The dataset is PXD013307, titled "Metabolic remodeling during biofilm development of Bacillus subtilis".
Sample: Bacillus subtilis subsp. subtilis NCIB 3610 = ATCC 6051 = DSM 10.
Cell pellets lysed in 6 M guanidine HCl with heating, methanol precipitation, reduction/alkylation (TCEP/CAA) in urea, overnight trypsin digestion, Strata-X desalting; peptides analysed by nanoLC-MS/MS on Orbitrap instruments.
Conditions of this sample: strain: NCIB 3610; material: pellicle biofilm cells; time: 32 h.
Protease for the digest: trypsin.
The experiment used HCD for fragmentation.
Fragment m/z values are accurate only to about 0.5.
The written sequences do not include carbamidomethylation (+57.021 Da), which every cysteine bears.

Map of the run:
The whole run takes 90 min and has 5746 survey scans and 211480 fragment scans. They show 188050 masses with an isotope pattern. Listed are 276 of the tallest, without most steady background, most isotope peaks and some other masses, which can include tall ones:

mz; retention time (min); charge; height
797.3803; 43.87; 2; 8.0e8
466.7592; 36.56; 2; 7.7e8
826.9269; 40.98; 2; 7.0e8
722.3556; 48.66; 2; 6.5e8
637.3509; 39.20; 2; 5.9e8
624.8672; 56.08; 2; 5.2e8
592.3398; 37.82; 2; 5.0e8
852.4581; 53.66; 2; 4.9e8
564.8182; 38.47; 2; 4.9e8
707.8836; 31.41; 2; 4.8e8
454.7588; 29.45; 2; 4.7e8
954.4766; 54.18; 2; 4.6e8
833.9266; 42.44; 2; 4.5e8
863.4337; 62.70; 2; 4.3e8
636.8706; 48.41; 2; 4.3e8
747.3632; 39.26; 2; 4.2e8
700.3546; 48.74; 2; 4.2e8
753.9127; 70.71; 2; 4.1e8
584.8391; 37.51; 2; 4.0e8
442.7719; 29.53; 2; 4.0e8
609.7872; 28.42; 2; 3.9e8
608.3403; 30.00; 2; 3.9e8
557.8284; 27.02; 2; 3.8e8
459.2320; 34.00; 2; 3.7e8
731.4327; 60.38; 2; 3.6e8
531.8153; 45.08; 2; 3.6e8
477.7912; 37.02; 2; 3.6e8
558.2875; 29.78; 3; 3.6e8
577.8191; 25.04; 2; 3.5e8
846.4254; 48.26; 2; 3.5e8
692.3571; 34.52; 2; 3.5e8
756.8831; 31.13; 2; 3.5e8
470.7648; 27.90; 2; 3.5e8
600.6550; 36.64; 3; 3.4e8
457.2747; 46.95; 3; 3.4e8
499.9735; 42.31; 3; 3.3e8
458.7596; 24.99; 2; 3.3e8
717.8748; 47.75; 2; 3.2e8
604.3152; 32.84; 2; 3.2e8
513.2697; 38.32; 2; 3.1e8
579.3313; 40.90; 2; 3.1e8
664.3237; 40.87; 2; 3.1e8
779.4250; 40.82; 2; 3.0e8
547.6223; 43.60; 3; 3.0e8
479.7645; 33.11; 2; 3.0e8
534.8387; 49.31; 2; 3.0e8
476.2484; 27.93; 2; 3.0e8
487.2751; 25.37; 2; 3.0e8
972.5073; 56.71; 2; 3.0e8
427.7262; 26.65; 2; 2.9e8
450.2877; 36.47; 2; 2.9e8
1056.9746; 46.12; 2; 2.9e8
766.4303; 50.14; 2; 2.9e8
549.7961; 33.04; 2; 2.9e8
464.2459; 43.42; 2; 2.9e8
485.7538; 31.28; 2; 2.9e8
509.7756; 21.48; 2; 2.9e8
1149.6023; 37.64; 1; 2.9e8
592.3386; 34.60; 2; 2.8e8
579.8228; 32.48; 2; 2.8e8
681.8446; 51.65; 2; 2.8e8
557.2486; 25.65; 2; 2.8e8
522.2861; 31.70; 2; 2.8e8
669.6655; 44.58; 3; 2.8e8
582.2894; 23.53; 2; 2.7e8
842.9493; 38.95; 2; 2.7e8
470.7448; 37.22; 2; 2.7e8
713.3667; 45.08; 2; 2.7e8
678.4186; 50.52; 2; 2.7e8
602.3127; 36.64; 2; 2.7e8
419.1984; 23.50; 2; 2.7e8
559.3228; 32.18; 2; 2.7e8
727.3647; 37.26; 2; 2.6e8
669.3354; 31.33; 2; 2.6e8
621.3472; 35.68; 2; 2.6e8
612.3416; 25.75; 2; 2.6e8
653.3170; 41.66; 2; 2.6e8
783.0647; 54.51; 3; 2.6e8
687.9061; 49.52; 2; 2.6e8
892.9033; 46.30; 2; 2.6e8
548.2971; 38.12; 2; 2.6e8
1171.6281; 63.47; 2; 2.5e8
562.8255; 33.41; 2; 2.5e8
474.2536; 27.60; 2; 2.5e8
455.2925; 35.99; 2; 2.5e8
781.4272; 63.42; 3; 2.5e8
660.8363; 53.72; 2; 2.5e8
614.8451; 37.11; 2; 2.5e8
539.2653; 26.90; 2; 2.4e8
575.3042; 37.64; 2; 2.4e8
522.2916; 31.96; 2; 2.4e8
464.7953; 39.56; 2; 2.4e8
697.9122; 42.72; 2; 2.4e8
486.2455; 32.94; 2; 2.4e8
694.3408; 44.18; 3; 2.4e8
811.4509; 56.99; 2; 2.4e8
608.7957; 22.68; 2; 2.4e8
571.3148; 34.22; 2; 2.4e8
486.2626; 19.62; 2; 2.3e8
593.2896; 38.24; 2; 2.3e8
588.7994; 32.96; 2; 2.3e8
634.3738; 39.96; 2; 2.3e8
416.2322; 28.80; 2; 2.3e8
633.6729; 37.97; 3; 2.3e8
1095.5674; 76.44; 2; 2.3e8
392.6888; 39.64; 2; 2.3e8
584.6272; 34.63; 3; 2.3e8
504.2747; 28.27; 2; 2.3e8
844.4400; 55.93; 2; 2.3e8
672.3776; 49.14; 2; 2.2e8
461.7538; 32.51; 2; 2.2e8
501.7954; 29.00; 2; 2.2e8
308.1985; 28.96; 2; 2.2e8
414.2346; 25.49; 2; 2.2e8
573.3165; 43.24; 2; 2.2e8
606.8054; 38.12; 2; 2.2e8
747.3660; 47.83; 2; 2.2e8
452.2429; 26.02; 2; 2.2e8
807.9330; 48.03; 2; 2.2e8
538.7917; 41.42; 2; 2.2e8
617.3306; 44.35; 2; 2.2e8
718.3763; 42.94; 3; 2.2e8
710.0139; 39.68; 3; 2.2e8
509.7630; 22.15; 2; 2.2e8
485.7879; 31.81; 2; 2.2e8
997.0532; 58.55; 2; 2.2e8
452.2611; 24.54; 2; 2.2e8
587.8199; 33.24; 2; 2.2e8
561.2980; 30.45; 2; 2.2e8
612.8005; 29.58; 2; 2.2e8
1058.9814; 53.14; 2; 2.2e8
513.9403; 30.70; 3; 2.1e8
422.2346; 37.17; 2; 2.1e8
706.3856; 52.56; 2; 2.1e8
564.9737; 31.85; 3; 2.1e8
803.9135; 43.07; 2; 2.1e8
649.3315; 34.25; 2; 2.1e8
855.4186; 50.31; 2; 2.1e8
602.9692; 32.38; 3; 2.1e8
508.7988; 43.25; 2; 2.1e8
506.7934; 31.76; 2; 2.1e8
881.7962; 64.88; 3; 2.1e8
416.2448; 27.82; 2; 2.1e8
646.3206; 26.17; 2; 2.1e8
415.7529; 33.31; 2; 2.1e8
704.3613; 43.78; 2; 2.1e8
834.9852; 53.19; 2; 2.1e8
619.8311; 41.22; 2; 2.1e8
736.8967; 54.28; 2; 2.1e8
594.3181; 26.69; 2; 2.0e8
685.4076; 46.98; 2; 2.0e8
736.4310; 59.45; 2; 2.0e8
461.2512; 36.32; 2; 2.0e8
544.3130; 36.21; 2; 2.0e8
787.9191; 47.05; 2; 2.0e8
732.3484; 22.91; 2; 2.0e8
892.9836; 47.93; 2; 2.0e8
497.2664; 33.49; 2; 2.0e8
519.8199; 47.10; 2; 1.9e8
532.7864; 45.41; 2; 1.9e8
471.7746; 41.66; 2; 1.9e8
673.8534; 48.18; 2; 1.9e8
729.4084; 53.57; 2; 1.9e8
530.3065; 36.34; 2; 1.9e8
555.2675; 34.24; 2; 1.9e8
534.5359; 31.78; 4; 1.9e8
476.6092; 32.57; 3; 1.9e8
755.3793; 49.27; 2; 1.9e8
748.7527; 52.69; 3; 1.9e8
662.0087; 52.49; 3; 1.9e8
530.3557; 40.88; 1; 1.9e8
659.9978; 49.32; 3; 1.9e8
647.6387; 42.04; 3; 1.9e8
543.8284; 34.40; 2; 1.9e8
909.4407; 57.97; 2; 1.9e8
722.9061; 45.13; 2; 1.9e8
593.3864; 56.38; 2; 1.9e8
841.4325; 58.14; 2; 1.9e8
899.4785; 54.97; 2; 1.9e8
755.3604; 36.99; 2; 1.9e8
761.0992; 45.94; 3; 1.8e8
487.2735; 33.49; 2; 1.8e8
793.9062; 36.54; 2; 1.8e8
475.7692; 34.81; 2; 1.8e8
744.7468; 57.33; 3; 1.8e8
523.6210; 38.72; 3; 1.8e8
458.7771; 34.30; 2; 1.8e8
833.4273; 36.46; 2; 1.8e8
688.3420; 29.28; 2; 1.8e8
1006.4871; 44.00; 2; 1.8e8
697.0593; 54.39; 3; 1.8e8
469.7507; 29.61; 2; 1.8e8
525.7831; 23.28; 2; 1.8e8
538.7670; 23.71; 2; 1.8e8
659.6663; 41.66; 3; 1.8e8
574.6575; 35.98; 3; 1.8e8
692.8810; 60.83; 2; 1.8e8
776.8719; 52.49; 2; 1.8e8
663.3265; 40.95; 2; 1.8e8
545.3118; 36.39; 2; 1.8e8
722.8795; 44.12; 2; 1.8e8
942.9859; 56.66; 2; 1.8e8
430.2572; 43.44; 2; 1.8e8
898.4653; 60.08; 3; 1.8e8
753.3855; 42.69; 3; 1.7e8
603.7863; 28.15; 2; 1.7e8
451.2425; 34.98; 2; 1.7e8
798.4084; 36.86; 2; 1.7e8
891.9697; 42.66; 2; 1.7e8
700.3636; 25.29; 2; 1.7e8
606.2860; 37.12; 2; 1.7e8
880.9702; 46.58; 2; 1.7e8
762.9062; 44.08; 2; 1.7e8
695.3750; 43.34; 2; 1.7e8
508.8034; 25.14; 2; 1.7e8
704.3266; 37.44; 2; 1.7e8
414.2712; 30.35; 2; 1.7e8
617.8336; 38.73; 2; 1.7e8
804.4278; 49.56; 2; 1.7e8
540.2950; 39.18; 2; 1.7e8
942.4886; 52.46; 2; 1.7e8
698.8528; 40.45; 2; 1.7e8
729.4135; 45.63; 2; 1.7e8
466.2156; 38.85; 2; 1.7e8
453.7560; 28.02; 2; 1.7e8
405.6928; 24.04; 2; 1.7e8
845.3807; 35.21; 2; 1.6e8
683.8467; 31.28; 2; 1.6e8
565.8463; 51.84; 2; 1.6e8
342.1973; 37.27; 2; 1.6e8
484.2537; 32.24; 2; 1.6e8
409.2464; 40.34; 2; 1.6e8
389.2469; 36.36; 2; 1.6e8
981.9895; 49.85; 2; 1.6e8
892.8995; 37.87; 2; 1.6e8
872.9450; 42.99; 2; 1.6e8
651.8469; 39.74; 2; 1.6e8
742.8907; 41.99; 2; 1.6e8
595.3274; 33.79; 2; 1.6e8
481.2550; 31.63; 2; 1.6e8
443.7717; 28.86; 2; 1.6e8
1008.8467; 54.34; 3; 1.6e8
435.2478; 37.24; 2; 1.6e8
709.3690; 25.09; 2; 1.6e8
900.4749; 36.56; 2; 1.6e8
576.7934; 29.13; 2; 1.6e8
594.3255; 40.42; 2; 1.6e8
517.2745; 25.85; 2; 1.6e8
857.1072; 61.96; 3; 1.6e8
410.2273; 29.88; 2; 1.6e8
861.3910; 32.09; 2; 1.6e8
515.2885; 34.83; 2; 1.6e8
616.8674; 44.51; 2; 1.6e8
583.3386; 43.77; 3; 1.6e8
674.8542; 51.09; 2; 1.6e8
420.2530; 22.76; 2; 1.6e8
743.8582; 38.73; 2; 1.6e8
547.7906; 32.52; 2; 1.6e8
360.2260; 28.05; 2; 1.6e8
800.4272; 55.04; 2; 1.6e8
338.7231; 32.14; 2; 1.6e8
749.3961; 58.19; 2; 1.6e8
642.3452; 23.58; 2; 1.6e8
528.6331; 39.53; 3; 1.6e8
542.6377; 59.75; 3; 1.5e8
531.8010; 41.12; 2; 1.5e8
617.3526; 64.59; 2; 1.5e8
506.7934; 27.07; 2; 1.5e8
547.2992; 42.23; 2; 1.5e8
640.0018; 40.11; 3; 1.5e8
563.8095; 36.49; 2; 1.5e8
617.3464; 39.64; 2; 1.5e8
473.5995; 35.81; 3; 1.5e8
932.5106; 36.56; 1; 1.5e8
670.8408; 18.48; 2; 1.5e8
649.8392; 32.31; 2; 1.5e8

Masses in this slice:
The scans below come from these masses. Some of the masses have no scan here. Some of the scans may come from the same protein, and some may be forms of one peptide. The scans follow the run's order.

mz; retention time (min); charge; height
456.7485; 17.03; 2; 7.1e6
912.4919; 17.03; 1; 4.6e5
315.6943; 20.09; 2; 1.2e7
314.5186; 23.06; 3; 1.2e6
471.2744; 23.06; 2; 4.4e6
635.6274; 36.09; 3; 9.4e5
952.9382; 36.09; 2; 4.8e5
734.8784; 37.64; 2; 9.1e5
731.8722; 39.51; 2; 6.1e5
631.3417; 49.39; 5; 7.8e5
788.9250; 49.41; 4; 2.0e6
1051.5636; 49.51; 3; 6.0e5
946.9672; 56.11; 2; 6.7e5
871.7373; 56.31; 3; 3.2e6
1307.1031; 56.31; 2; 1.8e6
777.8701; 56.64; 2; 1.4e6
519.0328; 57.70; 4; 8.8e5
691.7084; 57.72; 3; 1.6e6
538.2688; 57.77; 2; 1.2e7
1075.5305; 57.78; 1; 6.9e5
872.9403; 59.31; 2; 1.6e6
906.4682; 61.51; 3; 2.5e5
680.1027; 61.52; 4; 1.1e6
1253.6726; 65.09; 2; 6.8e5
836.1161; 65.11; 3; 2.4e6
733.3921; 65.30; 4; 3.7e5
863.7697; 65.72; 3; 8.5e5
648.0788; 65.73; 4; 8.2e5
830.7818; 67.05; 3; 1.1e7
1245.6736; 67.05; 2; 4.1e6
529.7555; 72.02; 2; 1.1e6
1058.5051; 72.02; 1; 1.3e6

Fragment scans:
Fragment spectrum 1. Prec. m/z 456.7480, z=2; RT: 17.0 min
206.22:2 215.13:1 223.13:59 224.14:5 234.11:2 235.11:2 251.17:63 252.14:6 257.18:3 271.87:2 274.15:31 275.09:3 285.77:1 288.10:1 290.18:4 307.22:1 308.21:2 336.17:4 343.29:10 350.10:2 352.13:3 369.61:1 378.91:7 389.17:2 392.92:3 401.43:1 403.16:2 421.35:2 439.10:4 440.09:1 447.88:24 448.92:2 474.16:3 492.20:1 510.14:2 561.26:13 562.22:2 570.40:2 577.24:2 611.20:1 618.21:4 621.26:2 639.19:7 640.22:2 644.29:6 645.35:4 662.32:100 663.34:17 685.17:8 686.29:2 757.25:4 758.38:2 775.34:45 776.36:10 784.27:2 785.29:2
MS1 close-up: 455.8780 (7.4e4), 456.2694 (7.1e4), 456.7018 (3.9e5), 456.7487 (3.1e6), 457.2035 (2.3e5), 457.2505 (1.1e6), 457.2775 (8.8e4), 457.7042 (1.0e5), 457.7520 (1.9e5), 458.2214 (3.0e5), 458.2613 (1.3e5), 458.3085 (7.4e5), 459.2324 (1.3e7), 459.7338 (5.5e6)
Explained peaks:
223.13 a2
251.17 b2
257.18 y2-NH3
274.15 y2
352.13 b3
439.10 b4
440.09 b4 M+1
447.88 prec-H2O^2
474.16 y4
561.26 y5
562.22 y5 M+1
621.26 b6-H2O
639.19 b6
640.22 b6 M+1
644.29 y6-H2O
662.32 y6
663.34 y6 M+1
775.34 y7
776.36 y7 M+1
First choice: HLTSAEVR
Conf.: very strong
Source protein: Alanine--tRNA ligase (alaS, O34526)

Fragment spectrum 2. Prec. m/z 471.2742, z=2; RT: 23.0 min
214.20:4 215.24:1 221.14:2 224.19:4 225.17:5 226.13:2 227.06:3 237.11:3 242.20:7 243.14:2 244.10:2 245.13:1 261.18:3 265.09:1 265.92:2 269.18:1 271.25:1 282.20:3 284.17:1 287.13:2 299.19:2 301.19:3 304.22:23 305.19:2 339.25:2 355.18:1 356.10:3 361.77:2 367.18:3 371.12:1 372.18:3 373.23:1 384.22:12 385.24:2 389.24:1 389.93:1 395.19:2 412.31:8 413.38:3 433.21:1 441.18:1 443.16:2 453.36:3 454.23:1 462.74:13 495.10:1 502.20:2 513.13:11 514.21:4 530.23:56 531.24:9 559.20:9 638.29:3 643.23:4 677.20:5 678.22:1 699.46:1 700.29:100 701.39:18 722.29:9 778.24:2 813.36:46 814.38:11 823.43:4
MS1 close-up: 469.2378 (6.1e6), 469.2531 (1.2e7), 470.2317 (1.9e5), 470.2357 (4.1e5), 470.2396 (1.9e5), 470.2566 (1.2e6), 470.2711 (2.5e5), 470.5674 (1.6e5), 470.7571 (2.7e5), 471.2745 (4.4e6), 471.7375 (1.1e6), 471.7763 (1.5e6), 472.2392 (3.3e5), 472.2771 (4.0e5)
Explained peaks:
214.20 a2
224.19 b2-H2O
225.17 b2-NH3
242.20 b2
282.20 b3-NH3
287.13 y2-NH3
299.19 b3
304.22 y2
384.22 b7^2 or a4
395.19 b4-NH3
412.31 b4
413.38 b4 M+1
513.13 y4-NH3
514.21 y4-NH3 M+1
530.23 y4
531.24 y4 M+1
638.29 b6
643.23 y5
700.29 y6
701.39 y6 M+1
813.36 y7
814.38 y7 M+1
First choice: KIGIPEER
Conf.: very strong
Source protein: Alanine--tRNA ligase (alaS, O34526)

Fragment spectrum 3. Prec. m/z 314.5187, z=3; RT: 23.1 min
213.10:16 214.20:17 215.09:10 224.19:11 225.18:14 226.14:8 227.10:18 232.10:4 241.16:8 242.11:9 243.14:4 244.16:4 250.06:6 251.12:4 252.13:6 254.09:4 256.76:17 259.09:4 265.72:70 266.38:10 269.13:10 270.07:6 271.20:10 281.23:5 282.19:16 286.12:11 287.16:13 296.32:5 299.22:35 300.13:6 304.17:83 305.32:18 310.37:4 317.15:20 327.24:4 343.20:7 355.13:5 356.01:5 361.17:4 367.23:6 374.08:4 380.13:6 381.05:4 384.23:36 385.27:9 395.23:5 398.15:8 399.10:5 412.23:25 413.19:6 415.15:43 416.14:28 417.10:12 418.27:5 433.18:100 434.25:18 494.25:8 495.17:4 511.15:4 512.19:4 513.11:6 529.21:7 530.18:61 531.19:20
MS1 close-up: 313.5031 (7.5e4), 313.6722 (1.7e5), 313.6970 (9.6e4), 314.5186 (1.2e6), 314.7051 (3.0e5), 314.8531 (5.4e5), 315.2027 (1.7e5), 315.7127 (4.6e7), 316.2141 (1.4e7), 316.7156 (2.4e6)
The same neutral mass as scan 2, at another charge and at about the same time. Shared peaks include that scan's b2, b3, b4, y2 and y4.
Explained peaks:
214.20 a2
224.19 b2-H2O
225.18 b2-NH3
242.11 b2
265.72 y4^2
271.20 a3
282.19 b3-NH3
286.12 y2-H2O
287.16 y2-NH3
299.22 b3
304.17 y2
384.23 b7^2
412.23 b4
413.19 b4 M+1
433.18 y3
434.25 y3 M+1
530.18 y4
531.19 y4 M+1
First choice: KIGIPEER
Conf.: very strong
Source protein: Alanine--tRNA ligase (alaS, O34526)

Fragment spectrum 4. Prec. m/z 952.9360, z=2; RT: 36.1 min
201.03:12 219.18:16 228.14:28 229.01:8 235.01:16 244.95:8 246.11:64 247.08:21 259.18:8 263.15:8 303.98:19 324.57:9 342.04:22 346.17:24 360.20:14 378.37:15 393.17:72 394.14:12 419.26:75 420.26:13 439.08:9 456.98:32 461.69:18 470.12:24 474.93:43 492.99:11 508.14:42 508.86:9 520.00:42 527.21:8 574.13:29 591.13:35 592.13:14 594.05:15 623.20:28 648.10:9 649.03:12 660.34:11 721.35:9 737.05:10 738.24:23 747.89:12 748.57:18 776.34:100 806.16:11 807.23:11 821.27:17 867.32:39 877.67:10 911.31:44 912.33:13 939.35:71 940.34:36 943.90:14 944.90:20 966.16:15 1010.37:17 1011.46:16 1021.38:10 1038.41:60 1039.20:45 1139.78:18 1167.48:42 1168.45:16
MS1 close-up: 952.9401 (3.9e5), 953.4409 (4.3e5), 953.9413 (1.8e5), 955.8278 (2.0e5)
Explained peaks:
228.14 y2-H2O
246.11 y2
303.98 b2
393.17 y3
394.14 y3 M+1
419.26 b3
420.26 b3 M+1
508.14 y4
520.00 b4 or b9^2
574.13 b5-NH3
591.13 b5
592.13 b5 M+1
623.20 y5
648.10 b6
738.24 y6
776.34 b7
867.32 y7
939.35 b8
940.34 b8 M+1
943.90 prec-H2O^2
1021.38 b9-NH3
1038.41 b9
1167.48 b10
1168.45 b10 M+1
First choice: RFDTAGQYVEDDDFVK
Conf.: very strong
Source protein: Putative ribosomal RNA large subunit methyltransferase YwbD (ywbD, P39587)

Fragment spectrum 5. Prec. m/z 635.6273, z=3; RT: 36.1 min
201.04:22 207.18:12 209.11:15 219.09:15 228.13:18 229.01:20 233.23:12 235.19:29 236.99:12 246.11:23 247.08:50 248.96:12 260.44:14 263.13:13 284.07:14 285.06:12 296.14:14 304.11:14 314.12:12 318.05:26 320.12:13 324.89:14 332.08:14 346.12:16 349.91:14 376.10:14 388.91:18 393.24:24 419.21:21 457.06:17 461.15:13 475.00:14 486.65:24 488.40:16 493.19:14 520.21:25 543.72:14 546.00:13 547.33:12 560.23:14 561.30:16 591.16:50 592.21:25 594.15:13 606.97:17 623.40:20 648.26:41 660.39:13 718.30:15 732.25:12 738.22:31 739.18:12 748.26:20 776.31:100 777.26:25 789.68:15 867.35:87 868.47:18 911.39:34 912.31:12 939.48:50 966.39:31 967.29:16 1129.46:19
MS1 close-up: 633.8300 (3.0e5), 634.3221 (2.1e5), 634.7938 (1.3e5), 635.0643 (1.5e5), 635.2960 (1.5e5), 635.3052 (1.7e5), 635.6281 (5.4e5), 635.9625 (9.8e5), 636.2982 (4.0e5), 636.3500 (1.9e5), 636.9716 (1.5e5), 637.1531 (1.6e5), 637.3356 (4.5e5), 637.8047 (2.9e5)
Same neutral mass as scan 4, at another charge and at about the same time. Recurring here: scan 4's b6, b7, b8, y2, y3, y5, y6 and y7.
Explained peaks:
228.13 y2-H2O
246.11 y2
296.14 b5^2
304.11 b2
324.89 b6^2
388.91 b7^2
393.24 y3
419.21 b3
520.21 b4
591.16 b5
592.21 b5 M+1
623.40 y5
648.26 b6
738.22 y6
739.18 y6 M+1
776.31 b7
777.26 b7 M+1
867.35 y7
868.47 y7 M+1
939.48 b8
966.39 y8
967.29 y8 M+1
1129.46 y9
First choice: RFDTAGQYVEDDDFVK
Conf.: very strong
Source protein: Putative ribosomal RNA large subunit methyltransferase YwbD (ywbD, P39587)

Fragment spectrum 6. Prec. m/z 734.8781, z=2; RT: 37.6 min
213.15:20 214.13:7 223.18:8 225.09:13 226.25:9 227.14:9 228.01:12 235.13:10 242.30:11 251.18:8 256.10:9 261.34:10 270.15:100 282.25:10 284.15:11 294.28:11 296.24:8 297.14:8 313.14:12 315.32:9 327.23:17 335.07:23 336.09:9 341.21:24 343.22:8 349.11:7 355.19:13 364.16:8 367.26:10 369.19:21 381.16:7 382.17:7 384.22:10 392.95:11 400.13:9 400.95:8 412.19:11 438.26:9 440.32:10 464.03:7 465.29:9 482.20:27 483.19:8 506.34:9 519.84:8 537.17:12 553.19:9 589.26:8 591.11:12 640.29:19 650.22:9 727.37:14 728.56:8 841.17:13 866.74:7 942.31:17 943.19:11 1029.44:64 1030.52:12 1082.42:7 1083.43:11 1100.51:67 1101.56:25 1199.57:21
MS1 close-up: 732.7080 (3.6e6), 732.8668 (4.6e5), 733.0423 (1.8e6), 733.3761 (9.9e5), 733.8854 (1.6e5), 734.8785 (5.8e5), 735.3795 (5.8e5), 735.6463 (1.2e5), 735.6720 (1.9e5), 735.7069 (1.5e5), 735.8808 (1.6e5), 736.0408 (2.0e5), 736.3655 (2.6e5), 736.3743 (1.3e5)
Explained peaks:
242.30 a3
270.15 b3
335.07 y3
341.21 a4
364.16 y7^2
369.19 b4
412.19 a5 or y8-H2O^2
440.32 b5
482.20 y4
483.19 y4 M+1
553.19 y5
640.29 y6
727.37 y7
728.56 y7 M+1
942.31 y9
943.19 y9 M+1
1029.44 y10
1030.52 y10 M+1
1082.42 y11-H2O
1083.43 y11-NH3
1100.51 y11
1101.56 y11 M+1
1199.57 y12
First choice: GVIVASTNSSAFGMK
Conf.: very strong
Source protein: Putative ribosomal RNA large subunit methyltransferase YwbD (ywbD, P39587)

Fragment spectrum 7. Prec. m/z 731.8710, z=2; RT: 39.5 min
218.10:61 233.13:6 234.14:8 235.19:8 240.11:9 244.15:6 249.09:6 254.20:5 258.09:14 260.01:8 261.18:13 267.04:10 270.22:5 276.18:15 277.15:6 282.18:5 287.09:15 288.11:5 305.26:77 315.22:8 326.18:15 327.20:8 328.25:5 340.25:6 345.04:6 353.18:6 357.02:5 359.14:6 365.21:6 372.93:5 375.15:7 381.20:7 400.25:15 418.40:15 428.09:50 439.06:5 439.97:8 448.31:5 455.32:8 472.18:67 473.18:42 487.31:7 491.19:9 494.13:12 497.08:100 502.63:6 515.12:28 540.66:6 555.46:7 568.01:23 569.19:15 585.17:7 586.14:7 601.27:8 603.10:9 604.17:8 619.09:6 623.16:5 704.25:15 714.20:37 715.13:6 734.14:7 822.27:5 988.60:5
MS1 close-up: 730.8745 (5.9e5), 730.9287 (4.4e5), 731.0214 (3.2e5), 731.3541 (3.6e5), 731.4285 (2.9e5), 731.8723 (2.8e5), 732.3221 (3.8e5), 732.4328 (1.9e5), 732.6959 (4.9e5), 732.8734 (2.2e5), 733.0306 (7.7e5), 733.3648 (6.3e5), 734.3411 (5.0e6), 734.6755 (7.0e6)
Explained peaks:
234.14 y2
249.09 b2-H2O
267.04 b2
491.19 b4-NH3
494.13 y4
First choice: HEQIDQAFFLSK
Conf.: strong
Source protein: Putative ribosomal RNA large subunit methyltransferase YwbD (ywbD, P39587)

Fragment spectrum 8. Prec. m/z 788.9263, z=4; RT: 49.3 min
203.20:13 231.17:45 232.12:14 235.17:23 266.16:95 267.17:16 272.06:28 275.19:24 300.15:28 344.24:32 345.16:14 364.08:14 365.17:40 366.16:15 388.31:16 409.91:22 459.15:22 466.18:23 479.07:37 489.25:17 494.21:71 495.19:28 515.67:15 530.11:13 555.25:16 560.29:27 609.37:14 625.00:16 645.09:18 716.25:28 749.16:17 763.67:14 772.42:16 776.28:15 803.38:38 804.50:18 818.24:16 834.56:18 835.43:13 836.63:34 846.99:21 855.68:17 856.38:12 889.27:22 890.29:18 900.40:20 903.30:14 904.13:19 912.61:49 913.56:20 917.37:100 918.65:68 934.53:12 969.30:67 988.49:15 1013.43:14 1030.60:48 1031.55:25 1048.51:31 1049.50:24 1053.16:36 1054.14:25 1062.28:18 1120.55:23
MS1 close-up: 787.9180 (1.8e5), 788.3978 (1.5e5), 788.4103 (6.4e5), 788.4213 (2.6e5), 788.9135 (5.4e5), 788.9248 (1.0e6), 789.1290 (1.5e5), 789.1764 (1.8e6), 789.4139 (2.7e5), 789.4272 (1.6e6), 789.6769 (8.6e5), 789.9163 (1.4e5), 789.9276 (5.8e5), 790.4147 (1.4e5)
Explained peaks:
266.16 b3
275.19 y2
365.17 b4
388.31 y3
489.25 y4
494.21 b5
495.19 b5 M+1
560.29 y5
716.25 y7
749.16 b8
803.38 y8
804.50 y8 M+1
846.99 b17-H2O^2
856.38 b17^2
900.40 y9-NH3
912.61 b18^2
917.37 y9
969.30 b19^2
1030.60 y10
1031.55 y10 M+1
1048.51 b11
1049.50 b11 M+1
1053.16 y19^2
1062.28 b20^2
First choice: GHAVEPSASLVPHEDPSLLWINSGVATLKK
Conf.: very strong
Source protein: Alanine--tRNA ligase (alaS, O34526)

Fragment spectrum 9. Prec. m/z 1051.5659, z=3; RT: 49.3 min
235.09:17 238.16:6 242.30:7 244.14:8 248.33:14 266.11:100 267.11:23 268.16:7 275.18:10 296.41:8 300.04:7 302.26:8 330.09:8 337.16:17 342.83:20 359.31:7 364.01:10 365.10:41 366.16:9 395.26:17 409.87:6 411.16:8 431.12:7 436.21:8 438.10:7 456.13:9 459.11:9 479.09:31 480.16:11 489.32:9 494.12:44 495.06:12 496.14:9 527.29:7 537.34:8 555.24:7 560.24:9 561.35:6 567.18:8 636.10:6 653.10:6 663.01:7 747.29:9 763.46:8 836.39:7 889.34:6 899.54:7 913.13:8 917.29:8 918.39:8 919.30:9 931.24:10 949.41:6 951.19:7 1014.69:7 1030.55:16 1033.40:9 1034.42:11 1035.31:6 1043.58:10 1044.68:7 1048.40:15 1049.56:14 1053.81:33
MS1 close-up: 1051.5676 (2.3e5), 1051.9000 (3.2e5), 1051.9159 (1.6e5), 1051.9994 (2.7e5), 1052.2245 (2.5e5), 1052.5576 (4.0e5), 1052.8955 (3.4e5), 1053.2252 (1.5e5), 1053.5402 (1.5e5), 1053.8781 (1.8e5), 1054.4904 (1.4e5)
The same neutral mass as scan 8, in a different charge state and at about the same time. The peaks in common include that scan's b3, b4, b5, b11, y2, y4, y5 and y10.
Explained peaks:
238.16 a3
266.11 b3
275.18 y2
337.16 a4
365.10 b4
366.16 b4 M+1
489.32 y4
494.12 b5
495.06 b5 M+1
560.24 y5
836.39 b9
899.54 y9-H2O
949.41 b10
1030.55 y10
1048.40 b11
First choice: GHAVEPSASLVPHEDPSLLWINSGVATLKK
Conf.: strong
Source protein: Alanine--tRNA ligase (alaS, O34526)

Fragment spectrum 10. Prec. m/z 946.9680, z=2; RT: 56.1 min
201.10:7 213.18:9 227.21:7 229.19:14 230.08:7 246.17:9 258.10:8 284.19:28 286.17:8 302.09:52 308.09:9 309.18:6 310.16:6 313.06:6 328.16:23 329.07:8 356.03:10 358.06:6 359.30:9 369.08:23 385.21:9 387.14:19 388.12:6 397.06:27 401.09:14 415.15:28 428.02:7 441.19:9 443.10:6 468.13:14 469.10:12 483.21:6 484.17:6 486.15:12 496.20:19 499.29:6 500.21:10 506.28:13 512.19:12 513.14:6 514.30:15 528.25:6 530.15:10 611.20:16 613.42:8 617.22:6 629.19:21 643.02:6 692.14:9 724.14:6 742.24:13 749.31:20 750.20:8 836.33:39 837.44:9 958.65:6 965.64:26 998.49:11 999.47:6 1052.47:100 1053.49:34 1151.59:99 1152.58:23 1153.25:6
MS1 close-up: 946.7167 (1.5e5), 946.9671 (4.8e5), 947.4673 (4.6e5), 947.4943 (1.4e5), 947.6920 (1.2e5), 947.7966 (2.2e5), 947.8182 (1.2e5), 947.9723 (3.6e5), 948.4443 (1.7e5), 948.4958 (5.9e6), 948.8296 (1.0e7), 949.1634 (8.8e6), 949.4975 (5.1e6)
Explained peaks:
229.19 y2-NH3
246.17 y2
284.19 b3-H2O
302.09 b3
359.30 y3
387.14 a4
397.06 b4-H2O
415.15 b4
483.21 y9^2
486.15 a5
496.20 b5-H2O
506.28 y4
514.30 b5
611.20 b6-H2O
617.22 y5-H2O
629.19 b6
692.14 y6
724.14 b7-H2O
742.24 b7
749.31 y7
750.20 y7 M+1
836.33 y8
837.44 y8 M+1
965.64 y9
1052.47 y10
1053.49 y10 M+1
1151.59 y11
1152.58 y11 M+1
First choice: EGDLVDIVSESGGEFLAR
Conf.: very strong
Source protein: Putative ribosomal RNA large subunit methyltransferase YwbD (ywbD, P39587)

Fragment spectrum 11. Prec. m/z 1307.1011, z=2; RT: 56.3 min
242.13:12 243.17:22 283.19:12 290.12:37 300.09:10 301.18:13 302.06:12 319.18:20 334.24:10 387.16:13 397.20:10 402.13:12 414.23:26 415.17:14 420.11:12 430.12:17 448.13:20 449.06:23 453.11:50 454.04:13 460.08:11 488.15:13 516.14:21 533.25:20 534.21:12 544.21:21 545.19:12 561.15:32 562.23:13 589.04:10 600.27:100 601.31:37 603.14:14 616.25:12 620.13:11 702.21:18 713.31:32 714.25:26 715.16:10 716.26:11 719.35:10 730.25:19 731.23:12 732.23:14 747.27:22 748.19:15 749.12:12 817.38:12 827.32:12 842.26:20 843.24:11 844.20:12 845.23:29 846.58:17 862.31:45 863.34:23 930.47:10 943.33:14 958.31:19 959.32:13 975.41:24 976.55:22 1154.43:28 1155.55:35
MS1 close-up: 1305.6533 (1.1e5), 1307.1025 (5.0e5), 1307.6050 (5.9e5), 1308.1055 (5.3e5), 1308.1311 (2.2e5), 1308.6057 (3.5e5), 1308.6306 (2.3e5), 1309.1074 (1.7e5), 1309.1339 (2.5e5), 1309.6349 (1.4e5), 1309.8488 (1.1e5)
Explained peaks:
243.17 b2
290.12 y2
300.09 b3
397.20 b4-NH3
414.23 b4
453.11 y3
454.04 y3 M+1
533.25 a5
544.21 b5-NH3
561.15 b5
562.23 b5 M+1
600.27 y4
601.31 y4 M+1
713.31 y5
719.35 a6
730.25 b6-NH3
747.27 b6
842.26 y6
843.24 y6 M+1
845.23 b7-NH3
862.31 b7
863.34 b7 M+1
943.33 y7
958.31 b8-NH3
959.32 b8-NH3 M+1
975.41 b8
1154.43 y9
First choice: LEGNFWDIGEGPSGPNTEIFYDR
Conf.: very strong
Source protein: Alanine--tRNA ligase (alaS, O34526)

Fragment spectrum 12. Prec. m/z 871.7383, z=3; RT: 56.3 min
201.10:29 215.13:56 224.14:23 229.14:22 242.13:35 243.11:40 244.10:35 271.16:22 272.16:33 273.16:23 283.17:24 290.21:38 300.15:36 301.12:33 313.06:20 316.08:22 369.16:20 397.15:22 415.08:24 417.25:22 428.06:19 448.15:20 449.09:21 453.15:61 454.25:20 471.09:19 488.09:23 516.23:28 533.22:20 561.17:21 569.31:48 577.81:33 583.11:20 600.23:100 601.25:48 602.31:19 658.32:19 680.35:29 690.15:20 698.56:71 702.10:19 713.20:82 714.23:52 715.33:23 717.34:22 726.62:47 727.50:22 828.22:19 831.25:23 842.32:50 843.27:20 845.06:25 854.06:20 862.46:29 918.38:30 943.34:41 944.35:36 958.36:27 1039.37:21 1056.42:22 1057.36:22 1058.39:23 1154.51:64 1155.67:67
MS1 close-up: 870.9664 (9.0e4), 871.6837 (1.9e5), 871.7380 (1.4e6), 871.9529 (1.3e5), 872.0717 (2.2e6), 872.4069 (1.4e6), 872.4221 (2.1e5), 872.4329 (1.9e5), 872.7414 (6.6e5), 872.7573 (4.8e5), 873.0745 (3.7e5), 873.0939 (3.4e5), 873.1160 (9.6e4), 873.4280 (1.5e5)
The same neutral mass as scan 11, in a different charge state and at about the same time. The peaks in common include that scan's b7, y2, y3, y4, y5, y6, y7 and y9.
Explained peaks:
215.13 a2
243.11 b2
272.16 a3
290.21 y2
300.15 b3
397.15 b4-NH3
453.15 y3
454.25 y3 M+1
533.22 a5
561.17 b5
577.81 y9^2
600.23 y4
601.25 y4 M+1
658.32 b12^2
698.56 y12^2
702.10 b13^2
713.20 y5
726.62 y13^2
842.32 y6
843.27 y6 M+1
862.46 b7
943.34 y7
958.36 b8-NH3
1154.51 y9
First choice: LEGNFWDIGEGPSGPNTEIFYDR
Conf.: very strong
Source protein: Alanine--tRNA ligase (alaS, O34526)

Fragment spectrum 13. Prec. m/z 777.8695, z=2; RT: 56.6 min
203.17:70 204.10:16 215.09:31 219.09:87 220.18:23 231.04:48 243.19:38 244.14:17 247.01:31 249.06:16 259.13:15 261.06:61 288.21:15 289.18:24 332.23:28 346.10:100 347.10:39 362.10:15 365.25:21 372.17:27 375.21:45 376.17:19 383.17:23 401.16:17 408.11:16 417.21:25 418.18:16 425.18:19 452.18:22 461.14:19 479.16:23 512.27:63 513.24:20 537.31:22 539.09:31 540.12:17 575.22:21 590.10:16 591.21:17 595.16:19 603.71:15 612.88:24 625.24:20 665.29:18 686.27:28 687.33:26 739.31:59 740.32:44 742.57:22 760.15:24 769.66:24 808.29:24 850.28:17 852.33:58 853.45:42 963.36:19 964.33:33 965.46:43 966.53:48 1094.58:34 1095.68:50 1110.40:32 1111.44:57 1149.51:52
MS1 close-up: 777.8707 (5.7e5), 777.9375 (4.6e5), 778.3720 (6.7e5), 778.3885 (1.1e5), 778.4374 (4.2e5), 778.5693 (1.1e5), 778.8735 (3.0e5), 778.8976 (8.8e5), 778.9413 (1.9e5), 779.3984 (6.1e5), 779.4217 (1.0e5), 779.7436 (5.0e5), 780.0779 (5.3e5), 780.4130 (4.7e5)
Explained peaks:
203.17 a2
231.04 b2
289.18 y3
346.10 b3
417.21 a4
425.18 y7^2
452.18 y4
539.09 y5
686.27 y6
852.33 b7-NH3
963.36 y8
1110.40 y9
First choice: VMDVFNYFSYAAK
Conf.: very strong
Source protein: Putative ribosomal RNA large subunit methyltransferase YwbD (ywbD, P39587)

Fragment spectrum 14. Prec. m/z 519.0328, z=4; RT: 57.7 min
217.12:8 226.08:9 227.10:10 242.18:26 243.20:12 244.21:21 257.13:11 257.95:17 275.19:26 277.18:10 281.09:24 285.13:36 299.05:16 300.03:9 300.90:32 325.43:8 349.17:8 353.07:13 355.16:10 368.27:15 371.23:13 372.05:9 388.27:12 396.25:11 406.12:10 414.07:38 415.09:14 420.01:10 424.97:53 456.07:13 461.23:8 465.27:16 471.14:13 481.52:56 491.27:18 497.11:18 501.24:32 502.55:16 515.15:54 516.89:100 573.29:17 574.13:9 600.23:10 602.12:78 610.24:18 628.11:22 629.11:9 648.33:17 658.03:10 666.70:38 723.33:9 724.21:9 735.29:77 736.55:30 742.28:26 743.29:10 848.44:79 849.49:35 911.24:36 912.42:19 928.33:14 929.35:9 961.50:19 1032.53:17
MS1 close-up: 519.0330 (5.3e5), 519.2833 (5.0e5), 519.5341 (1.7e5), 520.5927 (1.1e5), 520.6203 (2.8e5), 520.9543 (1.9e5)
Explained peaks:
257.13 y2-H2O or a2
275.19 y2
285.13 b2
368.27 y6^2
371.23 y3-NH3
388.27 y3
414.07 b3
415.09 b3 M+1
424.97 y7^2
481.52 y8^2
497.11 b4-H2O
501.24 y4-H2O
515.15 b4
516.89 y9^2
573.29 y10^2
600.23 a5
602.12 y11^2
610.24 b5-H2O
648.33 y5
666.70 y12^2
723.33 y13^2
735.29 y6
742.28 b6
743.29 b6 M+1
848.44 y7
849.49 y7 M+1
928.33 b8
929.35 b8 M+1
961.50 y8
1032.53 y9
First choice: FHETLNEGLAILSEMIKK
Conf.: very strong
Source protein: Alanine--tRNA ligase (alaS, O34526)

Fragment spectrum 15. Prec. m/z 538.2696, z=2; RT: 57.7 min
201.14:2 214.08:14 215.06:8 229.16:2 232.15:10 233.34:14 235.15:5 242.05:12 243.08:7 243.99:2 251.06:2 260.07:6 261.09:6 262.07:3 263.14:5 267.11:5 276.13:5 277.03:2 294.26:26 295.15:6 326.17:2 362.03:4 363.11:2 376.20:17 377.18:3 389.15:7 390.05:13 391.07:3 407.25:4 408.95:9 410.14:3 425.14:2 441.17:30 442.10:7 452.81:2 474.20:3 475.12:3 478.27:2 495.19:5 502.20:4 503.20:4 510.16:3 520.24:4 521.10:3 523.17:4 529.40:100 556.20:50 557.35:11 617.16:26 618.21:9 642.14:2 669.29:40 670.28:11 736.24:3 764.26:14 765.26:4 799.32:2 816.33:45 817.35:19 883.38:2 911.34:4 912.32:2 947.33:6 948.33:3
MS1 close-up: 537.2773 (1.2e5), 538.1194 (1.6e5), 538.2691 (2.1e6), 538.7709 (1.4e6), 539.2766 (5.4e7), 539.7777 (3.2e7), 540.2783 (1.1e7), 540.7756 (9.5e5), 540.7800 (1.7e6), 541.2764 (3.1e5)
Explained peaks:
232.15 a2
242.05 b2-H2O
260.07 b2
276.13 y2-H2O
294.26 y2
389.15 b3-H2O
390.05 b3-NH3
391.07 b3-NH3 M+1
407.25 b3
408.95 y6^2
441.17 y3
442.10 y3 M+1
474.20 y7^2
502.20 b4-H2O
520.24 b4
529.40 prec-H2O^2
556.20 y4
557.35 y4 M+1
617.16 b5-H2O
669.29 y5
670.28 y5 M+1
764.26 b6-H2O
799.32 y6-NH3
816.33 y6
817.35 y6 M+1
911.34 b7-H2O
947.33 y7
948.33 y7 M+1
First choice: QMFLDFFK
Conf.: very strong
Source protein: Alanine--tRNA ligase (alaS, O34526)

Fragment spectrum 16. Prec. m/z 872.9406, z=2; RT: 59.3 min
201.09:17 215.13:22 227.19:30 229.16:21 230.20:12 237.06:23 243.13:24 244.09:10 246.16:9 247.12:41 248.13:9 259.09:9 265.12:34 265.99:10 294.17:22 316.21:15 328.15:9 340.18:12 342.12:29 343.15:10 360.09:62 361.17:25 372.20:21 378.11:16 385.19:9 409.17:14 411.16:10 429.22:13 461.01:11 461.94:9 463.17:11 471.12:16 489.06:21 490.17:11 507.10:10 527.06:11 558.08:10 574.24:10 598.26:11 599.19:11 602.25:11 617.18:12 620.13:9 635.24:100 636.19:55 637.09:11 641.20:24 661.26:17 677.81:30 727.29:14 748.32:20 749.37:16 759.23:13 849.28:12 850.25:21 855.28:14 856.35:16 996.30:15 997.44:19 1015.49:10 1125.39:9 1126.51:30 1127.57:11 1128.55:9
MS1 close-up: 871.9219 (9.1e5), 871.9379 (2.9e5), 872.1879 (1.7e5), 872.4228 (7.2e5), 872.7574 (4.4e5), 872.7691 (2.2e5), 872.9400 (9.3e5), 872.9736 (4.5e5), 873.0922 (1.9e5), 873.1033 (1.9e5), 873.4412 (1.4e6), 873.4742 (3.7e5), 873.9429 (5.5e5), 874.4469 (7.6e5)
Explained peaks:
237.06 a2
247.12 b2-H2O
265.12 b2
294.17 y2
360.09 b3-H2O
378.11 b3
409.17 y3
463.17 a4
602.25 b5-H2O
635.24 y5
636.19 y5 M+1
748.32 y6
749.37 b6
849.28 y7
997.44 b8
1125.39 y9
First choice: YTIIEEFTLPEDFK
Conf.: very strong
Source protein: Putative ribosomal RNA large subunit methyltransferase YwbD (ywbD, P39587)

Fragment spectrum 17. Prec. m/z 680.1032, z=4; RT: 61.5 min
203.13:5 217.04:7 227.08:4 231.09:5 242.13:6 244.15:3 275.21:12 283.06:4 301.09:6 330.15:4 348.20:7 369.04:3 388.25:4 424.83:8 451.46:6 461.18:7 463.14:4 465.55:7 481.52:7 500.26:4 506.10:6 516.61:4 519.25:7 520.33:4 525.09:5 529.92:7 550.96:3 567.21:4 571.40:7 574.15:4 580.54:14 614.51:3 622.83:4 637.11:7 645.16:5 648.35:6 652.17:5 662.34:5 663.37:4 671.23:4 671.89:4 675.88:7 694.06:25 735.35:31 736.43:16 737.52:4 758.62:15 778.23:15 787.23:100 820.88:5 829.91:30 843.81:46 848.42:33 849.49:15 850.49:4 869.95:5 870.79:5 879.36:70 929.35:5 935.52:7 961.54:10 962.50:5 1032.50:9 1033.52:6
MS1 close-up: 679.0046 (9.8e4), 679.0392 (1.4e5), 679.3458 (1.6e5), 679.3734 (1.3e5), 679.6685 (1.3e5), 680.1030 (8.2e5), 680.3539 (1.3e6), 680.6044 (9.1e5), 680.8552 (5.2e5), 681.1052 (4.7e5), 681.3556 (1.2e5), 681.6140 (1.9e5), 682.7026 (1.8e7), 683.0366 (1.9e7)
Relative to scan 14, the neutral mass is about 644.28 Da heavier. Shared peaks include that scan's y2, y3, y5, y6, y7, y7^2, y8 and y9. Shifted by that mass: that scan's b2 to 929.35 (b7 here).
Explained peaks:
203.13 a2
231.09 b2
275.21 y2
388.25 y3
424.83 y7^2
519.25 y4
580.54 b9^2 or b15-H2O^3
645.16 b5
648.35 y5
694.06 b11^2
735.35 y6
736.43 y6 M+1
758.62 b12^2
778.23 b13-H2O^2 or b13-NH3^2
787.23 b13^2
843.81 b14^2
848.42 y7
849.49 y7 M+1
879.36 b15^2
929.35 b7
935.52 b16^2
961.54 y8
962.50 y8 M+1
1032.50 y9
1033.52 y9 M+1
First choice: TEEERFHETLNEGLAILSEMIKK
Conf.: very strong
Source protein: Alanine--tRNA ligase (alaS, O34526)

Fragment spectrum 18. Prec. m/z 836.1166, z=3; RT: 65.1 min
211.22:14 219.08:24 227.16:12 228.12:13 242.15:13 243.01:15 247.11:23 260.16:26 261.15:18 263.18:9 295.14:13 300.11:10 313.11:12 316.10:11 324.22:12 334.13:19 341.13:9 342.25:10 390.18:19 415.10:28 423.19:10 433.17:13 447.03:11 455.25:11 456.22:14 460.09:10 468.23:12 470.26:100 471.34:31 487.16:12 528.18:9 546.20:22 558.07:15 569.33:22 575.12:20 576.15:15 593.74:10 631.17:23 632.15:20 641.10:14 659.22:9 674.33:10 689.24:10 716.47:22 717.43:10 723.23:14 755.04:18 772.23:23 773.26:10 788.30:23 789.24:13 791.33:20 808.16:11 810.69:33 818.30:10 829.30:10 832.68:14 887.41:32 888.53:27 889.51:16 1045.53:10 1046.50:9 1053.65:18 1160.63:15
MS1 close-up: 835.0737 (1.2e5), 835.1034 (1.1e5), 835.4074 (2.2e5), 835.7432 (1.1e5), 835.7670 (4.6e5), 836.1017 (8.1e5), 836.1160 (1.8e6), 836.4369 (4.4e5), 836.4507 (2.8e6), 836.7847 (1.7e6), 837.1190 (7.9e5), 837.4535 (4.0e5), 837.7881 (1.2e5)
Explained peaks:
219.08 a2
242.15 y2-H2O
247.11 b2
260.16 y2
316.10 b3-H2O
334.13 b3
415.10 b4-H2O
433.17 b4
470.26 y4
471.34 y4 M+1
546.20 b5
569.33 y5
674.33 b6
716.47 y6
717.43 y6 M+1
788.30 b7
789.24 b7 M+1
810.69 y14^2
887.41 b8
1045.53 y9
1160.63 y10
First choice: M(ox)VSVIQNVPTNFDTDLFVPIIK
Conf.: very strong
Source protein: Alanine--tRNA ligase (alaS, O34526)

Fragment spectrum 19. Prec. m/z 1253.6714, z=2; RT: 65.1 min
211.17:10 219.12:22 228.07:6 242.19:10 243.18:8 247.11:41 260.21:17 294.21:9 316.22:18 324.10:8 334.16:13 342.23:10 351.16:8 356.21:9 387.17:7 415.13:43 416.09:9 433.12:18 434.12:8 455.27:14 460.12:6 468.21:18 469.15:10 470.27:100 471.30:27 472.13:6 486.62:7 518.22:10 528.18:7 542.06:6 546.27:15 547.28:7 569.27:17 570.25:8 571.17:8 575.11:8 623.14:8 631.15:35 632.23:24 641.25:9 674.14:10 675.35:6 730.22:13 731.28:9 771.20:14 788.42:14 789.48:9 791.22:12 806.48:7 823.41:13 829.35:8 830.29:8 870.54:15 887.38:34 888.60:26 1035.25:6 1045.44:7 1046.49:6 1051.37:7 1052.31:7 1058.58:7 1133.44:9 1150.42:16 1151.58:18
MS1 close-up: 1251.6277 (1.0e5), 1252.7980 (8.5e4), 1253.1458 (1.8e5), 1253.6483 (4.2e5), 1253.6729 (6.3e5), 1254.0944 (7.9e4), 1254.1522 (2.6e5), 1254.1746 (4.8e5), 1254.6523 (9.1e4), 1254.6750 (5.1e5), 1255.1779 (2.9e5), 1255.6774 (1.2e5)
Same neutral mass as scan 18, at another charge and at about the same time. Recurring here: that scan's b3, b4, b5, b7, b8, y2, y4 and y5.
Explained peaks:
219.12 a2
242.19 y2-H2O
247.11 b2
260.21 y2
316.22 b3-H2O
334.16 b3
356.21 y3-NH3
415.13 b4-H2O
416.09 b4-H2O M+1
433.12 b4
470.27 y4
471.30 y4 M+1
518.22 a5
528.18 b5-H2O
546.27 b5
547.28 b5 M+1
569.27 y5
570.25 y5 M+1
788.42 b7
789.48 b7 M+1
870.54 b8-NH3
887.38 b8
First choice: M(ox)VSVIQNVPTNFDTDLFVPIIK
Conf.: very strong
Source protein: Alanine--tRNA ligase (alaS, O34526)

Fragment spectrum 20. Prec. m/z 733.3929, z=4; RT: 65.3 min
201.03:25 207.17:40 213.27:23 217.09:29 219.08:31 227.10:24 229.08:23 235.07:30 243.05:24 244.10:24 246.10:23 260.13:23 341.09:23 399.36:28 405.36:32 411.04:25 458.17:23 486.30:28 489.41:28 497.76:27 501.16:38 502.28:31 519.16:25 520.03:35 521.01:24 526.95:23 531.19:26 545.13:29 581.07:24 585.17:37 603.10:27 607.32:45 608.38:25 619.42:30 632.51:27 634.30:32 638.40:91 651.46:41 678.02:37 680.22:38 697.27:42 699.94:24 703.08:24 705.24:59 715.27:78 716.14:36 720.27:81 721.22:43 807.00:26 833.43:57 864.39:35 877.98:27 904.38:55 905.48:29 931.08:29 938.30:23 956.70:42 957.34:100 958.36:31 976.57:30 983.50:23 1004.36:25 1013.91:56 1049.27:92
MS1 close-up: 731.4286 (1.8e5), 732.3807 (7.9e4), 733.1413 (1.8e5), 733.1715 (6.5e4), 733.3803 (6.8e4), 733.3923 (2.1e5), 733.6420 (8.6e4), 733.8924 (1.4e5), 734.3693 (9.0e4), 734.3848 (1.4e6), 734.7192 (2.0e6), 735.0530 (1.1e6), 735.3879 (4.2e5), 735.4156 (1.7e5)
Explained peaks:
243.05 y2-NH3
260.13 y2
341.09 b3
520.03 y4
607.32 y5
619.42 b15^3
638.40 b16^3
699.94 b11^2 or b18^3
720.27 y6
721.22 y6 M+1
807.00 b13^2
833.43 y7
864.39 b14^2
904.38 y8
905.48 y8 M+1
957.34 b16^2
1004.36 b17-H2O^2
1013.91 b17^2
1049.27 b18^2
First choice: VIKTEEERFHETLNEGLAILSEMIK with an M+1 precursor
Conf.: strong
Could also be: VIKTEEERFHETLN(deam)EGLAILSEMIK - very weak
Source protein: Alanine--tRNA ligase (alaS, O34526)

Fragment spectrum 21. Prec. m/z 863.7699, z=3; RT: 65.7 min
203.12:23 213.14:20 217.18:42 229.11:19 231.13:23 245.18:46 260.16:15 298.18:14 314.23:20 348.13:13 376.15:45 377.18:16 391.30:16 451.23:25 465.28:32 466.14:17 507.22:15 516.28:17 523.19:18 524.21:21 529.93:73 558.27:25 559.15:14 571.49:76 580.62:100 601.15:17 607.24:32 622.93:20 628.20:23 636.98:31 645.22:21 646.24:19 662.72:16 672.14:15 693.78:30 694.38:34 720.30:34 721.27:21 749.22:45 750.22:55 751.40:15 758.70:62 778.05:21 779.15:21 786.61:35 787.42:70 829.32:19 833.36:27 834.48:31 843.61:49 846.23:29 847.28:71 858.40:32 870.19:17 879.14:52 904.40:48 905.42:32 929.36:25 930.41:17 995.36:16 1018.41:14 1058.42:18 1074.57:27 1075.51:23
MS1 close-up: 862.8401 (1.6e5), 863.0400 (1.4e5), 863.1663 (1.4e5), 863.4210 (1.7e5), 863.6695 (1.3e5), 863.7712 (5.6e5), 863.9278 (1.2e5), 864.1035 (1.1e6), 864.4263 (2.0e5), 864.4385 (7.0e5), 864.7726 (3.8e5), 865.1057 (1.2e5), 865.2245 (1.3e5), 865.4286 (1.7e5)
Against scan 17, the neutral mass is about 128.10 Da lighter. Shared peaks include scan 17's b2, b5, b7, b11^2, b12^2, b14^2 and b15^2. Shifted by that mass: that scan's y3 to 260.16 (y2 here), y4 to 391.30 (y3 here), y6 to 607.24 (y5 here), y7 to 720.30 (y6 here), y8 to 833.36 (y7 here).
Explained peaks:
203.12 a2
231.13 b2
260.16 y2
391.30 y3
465.28 b7^2
529.93 b8^2
607.24 y5
628.20 b5-NH3
636.98 b10^2
645.22 b5
693.78 b11^2
720.30 y6
758.70 b12^2
786.61 b13^2
833.36 y7
834.48 b14-H2O^2
843.61 b14^2
879.14 b15^2
904.40 y8
905.42 y8 M+1
929.36 b7
930.41 b7 M+1
1058.42 b8
1074.57 y10
1075.51 y10 M+1
First choice: TEEERFHETLNEGLAILSEMIK
Conf.: very strong
Source protein: Alanine--tRNA ligase (alaS, O34526)

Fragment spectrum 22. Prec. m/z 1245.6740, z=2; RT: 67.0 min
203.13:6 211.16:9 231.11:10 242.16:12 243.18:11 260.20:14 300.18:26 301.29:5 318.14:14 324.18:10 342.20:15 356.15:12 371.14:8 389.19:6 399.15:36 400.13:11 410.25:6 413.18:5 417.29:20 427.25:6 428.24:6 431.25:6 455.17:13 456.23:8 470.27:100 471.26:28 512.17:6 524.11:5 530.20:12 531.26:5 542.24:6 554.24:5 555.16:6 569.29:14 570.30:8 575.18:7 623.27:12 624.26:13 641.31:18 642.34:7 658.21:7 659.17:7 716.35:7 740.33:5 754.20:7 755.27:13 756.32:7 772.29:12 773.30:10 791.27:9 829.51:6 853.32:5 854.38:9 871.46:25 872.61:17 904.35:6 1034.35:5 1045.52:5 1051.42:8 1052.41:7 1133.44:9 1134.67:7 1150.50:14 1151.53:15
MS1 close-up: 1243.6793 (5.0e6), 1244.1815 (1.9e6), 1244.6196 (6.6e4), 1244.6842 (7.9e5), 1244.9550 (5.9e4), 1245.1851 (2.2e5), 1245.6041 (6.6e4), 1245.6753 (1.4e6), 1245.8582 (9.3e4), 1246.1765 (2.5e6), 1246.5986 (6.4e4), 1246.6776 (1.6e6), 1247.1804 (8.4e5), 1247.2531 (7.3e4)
Relative to scan 18, the neutral mass is about 15.99 Da lighter. The peaks in common include that scan's y2, y4, y5, y6 and y9. Moved by the same mass: that scan's b2 to 231.11, b3 to 318.14, b4 to 417.29, b5 to 530.20, b6 to 658.21.
Explained peaks:
203.13 a2
231.11 b2
242.16 y2-H2O
260.20 y2
300.18 b3-H2O
318.14 b3
356.15 y3-NH3
389.19 a4
399.15 b4-H2O
400.13 b4-H2O M+1
417.29 b4
470.27 y4
471.26 y4 M+1
512.17 b5-H2O
530.20 b5
531.26 b5 M+1
569.29 y5
641.31 b6-NH3
642.34 b6-NH3 M+1
658.21 b6
716.35 y6
755.27 b7-NH3
756.32 b7-NH3 M+1
772.29 b7
829.51 y7
853.32 b8-H2O
854.38 b8-NH3
871.46 b8
872.61 b8 M+1
1045.52 y9
1051.42 b10-H2O
First choice: MVSVIQNVPTNFDTDLFVPIIK
Conf.: very strong
Source protein: Alanine--tRNA ligase (alaS, O34526)

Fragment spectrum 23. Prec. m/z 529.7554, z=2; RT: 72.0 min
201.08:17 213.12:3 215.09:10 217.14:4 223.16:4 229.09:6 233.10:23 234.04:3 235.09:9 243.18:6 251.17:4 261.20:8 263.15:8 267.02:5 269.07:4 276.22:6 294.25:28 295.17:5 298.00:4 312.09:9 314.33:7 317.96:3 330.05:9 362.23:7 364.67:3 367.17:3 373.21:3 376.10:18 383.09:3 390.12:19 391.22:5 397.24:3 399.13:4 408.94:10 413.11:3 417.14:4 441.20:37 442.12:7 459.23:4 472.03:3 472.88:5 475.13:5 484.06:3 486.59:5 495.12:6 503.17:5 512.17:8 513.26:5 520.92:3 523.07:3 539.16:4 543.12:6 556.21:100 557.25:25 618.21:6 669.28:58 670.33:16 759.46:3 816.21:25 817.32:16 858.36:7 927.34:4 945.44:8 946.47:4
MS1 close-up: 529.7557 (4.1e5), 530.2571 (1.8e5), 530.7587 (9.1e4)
Against scan 15, the neutral mass is about 17.03 Da lighter. Recurring here: that scan's y2, y3, y4, y5 and y6^2. Shifted by that mass: scan 15's b2 to 243.18, b3 to 390.12, b4 to 503.17.
Explained peaks:
215.09 a2
243.18 b2
276.22 y2-H2O
294.25 y2
373.21 b3-NH3
390.12 b3
391.22 b3 M+1
408.94 y6^2
441.20 y3
442.12 y3 M+1
503.17 b4
539.16 y4-NH3
556.21 y4
557.25 y4 M+1
618.21 b5
669.28 y5
670.33 y5 M+1
First choice: (pyro)-QMFLDFFK
Conf.: very strong
Source protein: Alanine--tRNA ligase (alaS, O34526)

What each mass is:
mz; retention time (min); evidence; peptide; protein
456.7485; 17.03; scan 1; HLTSAEVR; alaS
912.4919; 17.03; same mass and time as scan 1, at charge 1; HLTSAEVR; alaS
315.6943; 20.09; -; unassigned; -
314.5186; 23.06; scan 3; KIGIPEER; alaS
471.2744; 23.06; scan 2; KIGIPEER; alaS
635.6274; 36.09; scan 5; RFDTAGQYVEDDDFVK; ywbD
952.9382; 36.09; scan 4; RFDTAGQYVEDDDFVK; ywbD
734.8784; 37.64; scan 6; GVIVASTNSSAFGMK; ywbD
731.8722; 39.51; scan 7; HEQIDQAFFLSK; ywbD
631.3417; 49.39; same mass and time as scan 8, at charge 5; GHAVEPSASLVPHEDPSLLWINSGVATLKK; alaS
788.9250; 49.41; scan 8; GHAVEPSASLVPHEDPSLLWINSGVATLKK; alaS
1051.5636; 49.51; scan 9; GHAVEPSASLVPHEDPSLLWINSGVATLKK; alaS
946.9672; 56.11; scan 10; EGDLVDIVSESGGEFLAR; ywbD
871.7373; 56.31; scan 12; LEGNFWDIGEGPSGPNTEIFYDR; alaS
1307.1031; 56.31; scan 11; LEGNFWDIGEGPSGPNTEIFYDR; alaS
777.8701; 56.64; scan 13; VMDVFNYFSYAAK; ywbD
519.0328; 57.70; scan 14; FHETLNEGLAILSEMIKK; alaS
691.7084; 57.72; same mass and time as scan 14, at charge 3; FHETLNEGLAILSEMIKK; alaS
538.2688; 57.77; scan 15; QMFLDFFK; alaS
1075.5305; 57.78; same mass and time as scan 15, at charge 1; QMFLDFFK; alaS
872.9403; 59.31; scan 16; YTIIEEFTLPEDFK; ywbD
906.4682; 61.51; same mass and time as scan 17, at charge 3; TEEERFHETLNEGLAILSEMIKK; alaS
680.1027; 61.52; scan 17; TEEERFHETLNEGLAILSEMIKK; alaS
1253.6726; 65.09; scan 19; M(ox)VSVIQNVPTNFDTDLFVPIIK; alaS
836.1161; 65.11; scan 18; M(ox)VSVIQNVPTNFDTDLFVPIIK; alaS
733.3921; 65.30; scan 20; VIKTEEERFHETLNEGLAILSEMIK with an M+1 precursor; alaS
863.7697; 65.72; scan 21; TEEERFHETLNEGLAILSEMIK; alaS
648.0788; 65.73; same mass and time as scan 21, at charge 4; TEEERFHETLNEGLAILSEMIK; alaS
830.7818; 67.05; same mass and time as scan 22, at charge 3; MVSVIQNVPTNFDTDLFVPIIK; alaS
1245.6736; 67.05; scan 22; MVSVIQNVPTNFDTDLFVPIIK; alaS
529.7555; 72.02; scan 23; (pyro)-QMFLDFFK; alaS
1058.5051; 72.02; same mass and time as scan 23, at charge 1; (pyro)-QMFLDFFK; alaS

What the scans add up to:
- Scans 1, 2, 3, 8, 9, 11, 12, 14, 15, 17, 18, 19, 20, 21, 22 and 23: 10 peptides of Alanine--tRNA ligase (alaS, O34526). These scans cover residues 3-18, 21-50, 143-150, 154-176, 234-255 and 353-378 of its 878 residues.
- Scans 4, 5, 6, 7, 10, 13 and 16: 6 peptides of Putative ribosomal RNA large subunit methyltransferase YwbD (ywbD, P39587). These scans cover residues 35-52, 71-82, 159-174, 277-289, 333-347 and 364-377 of its 396 residues.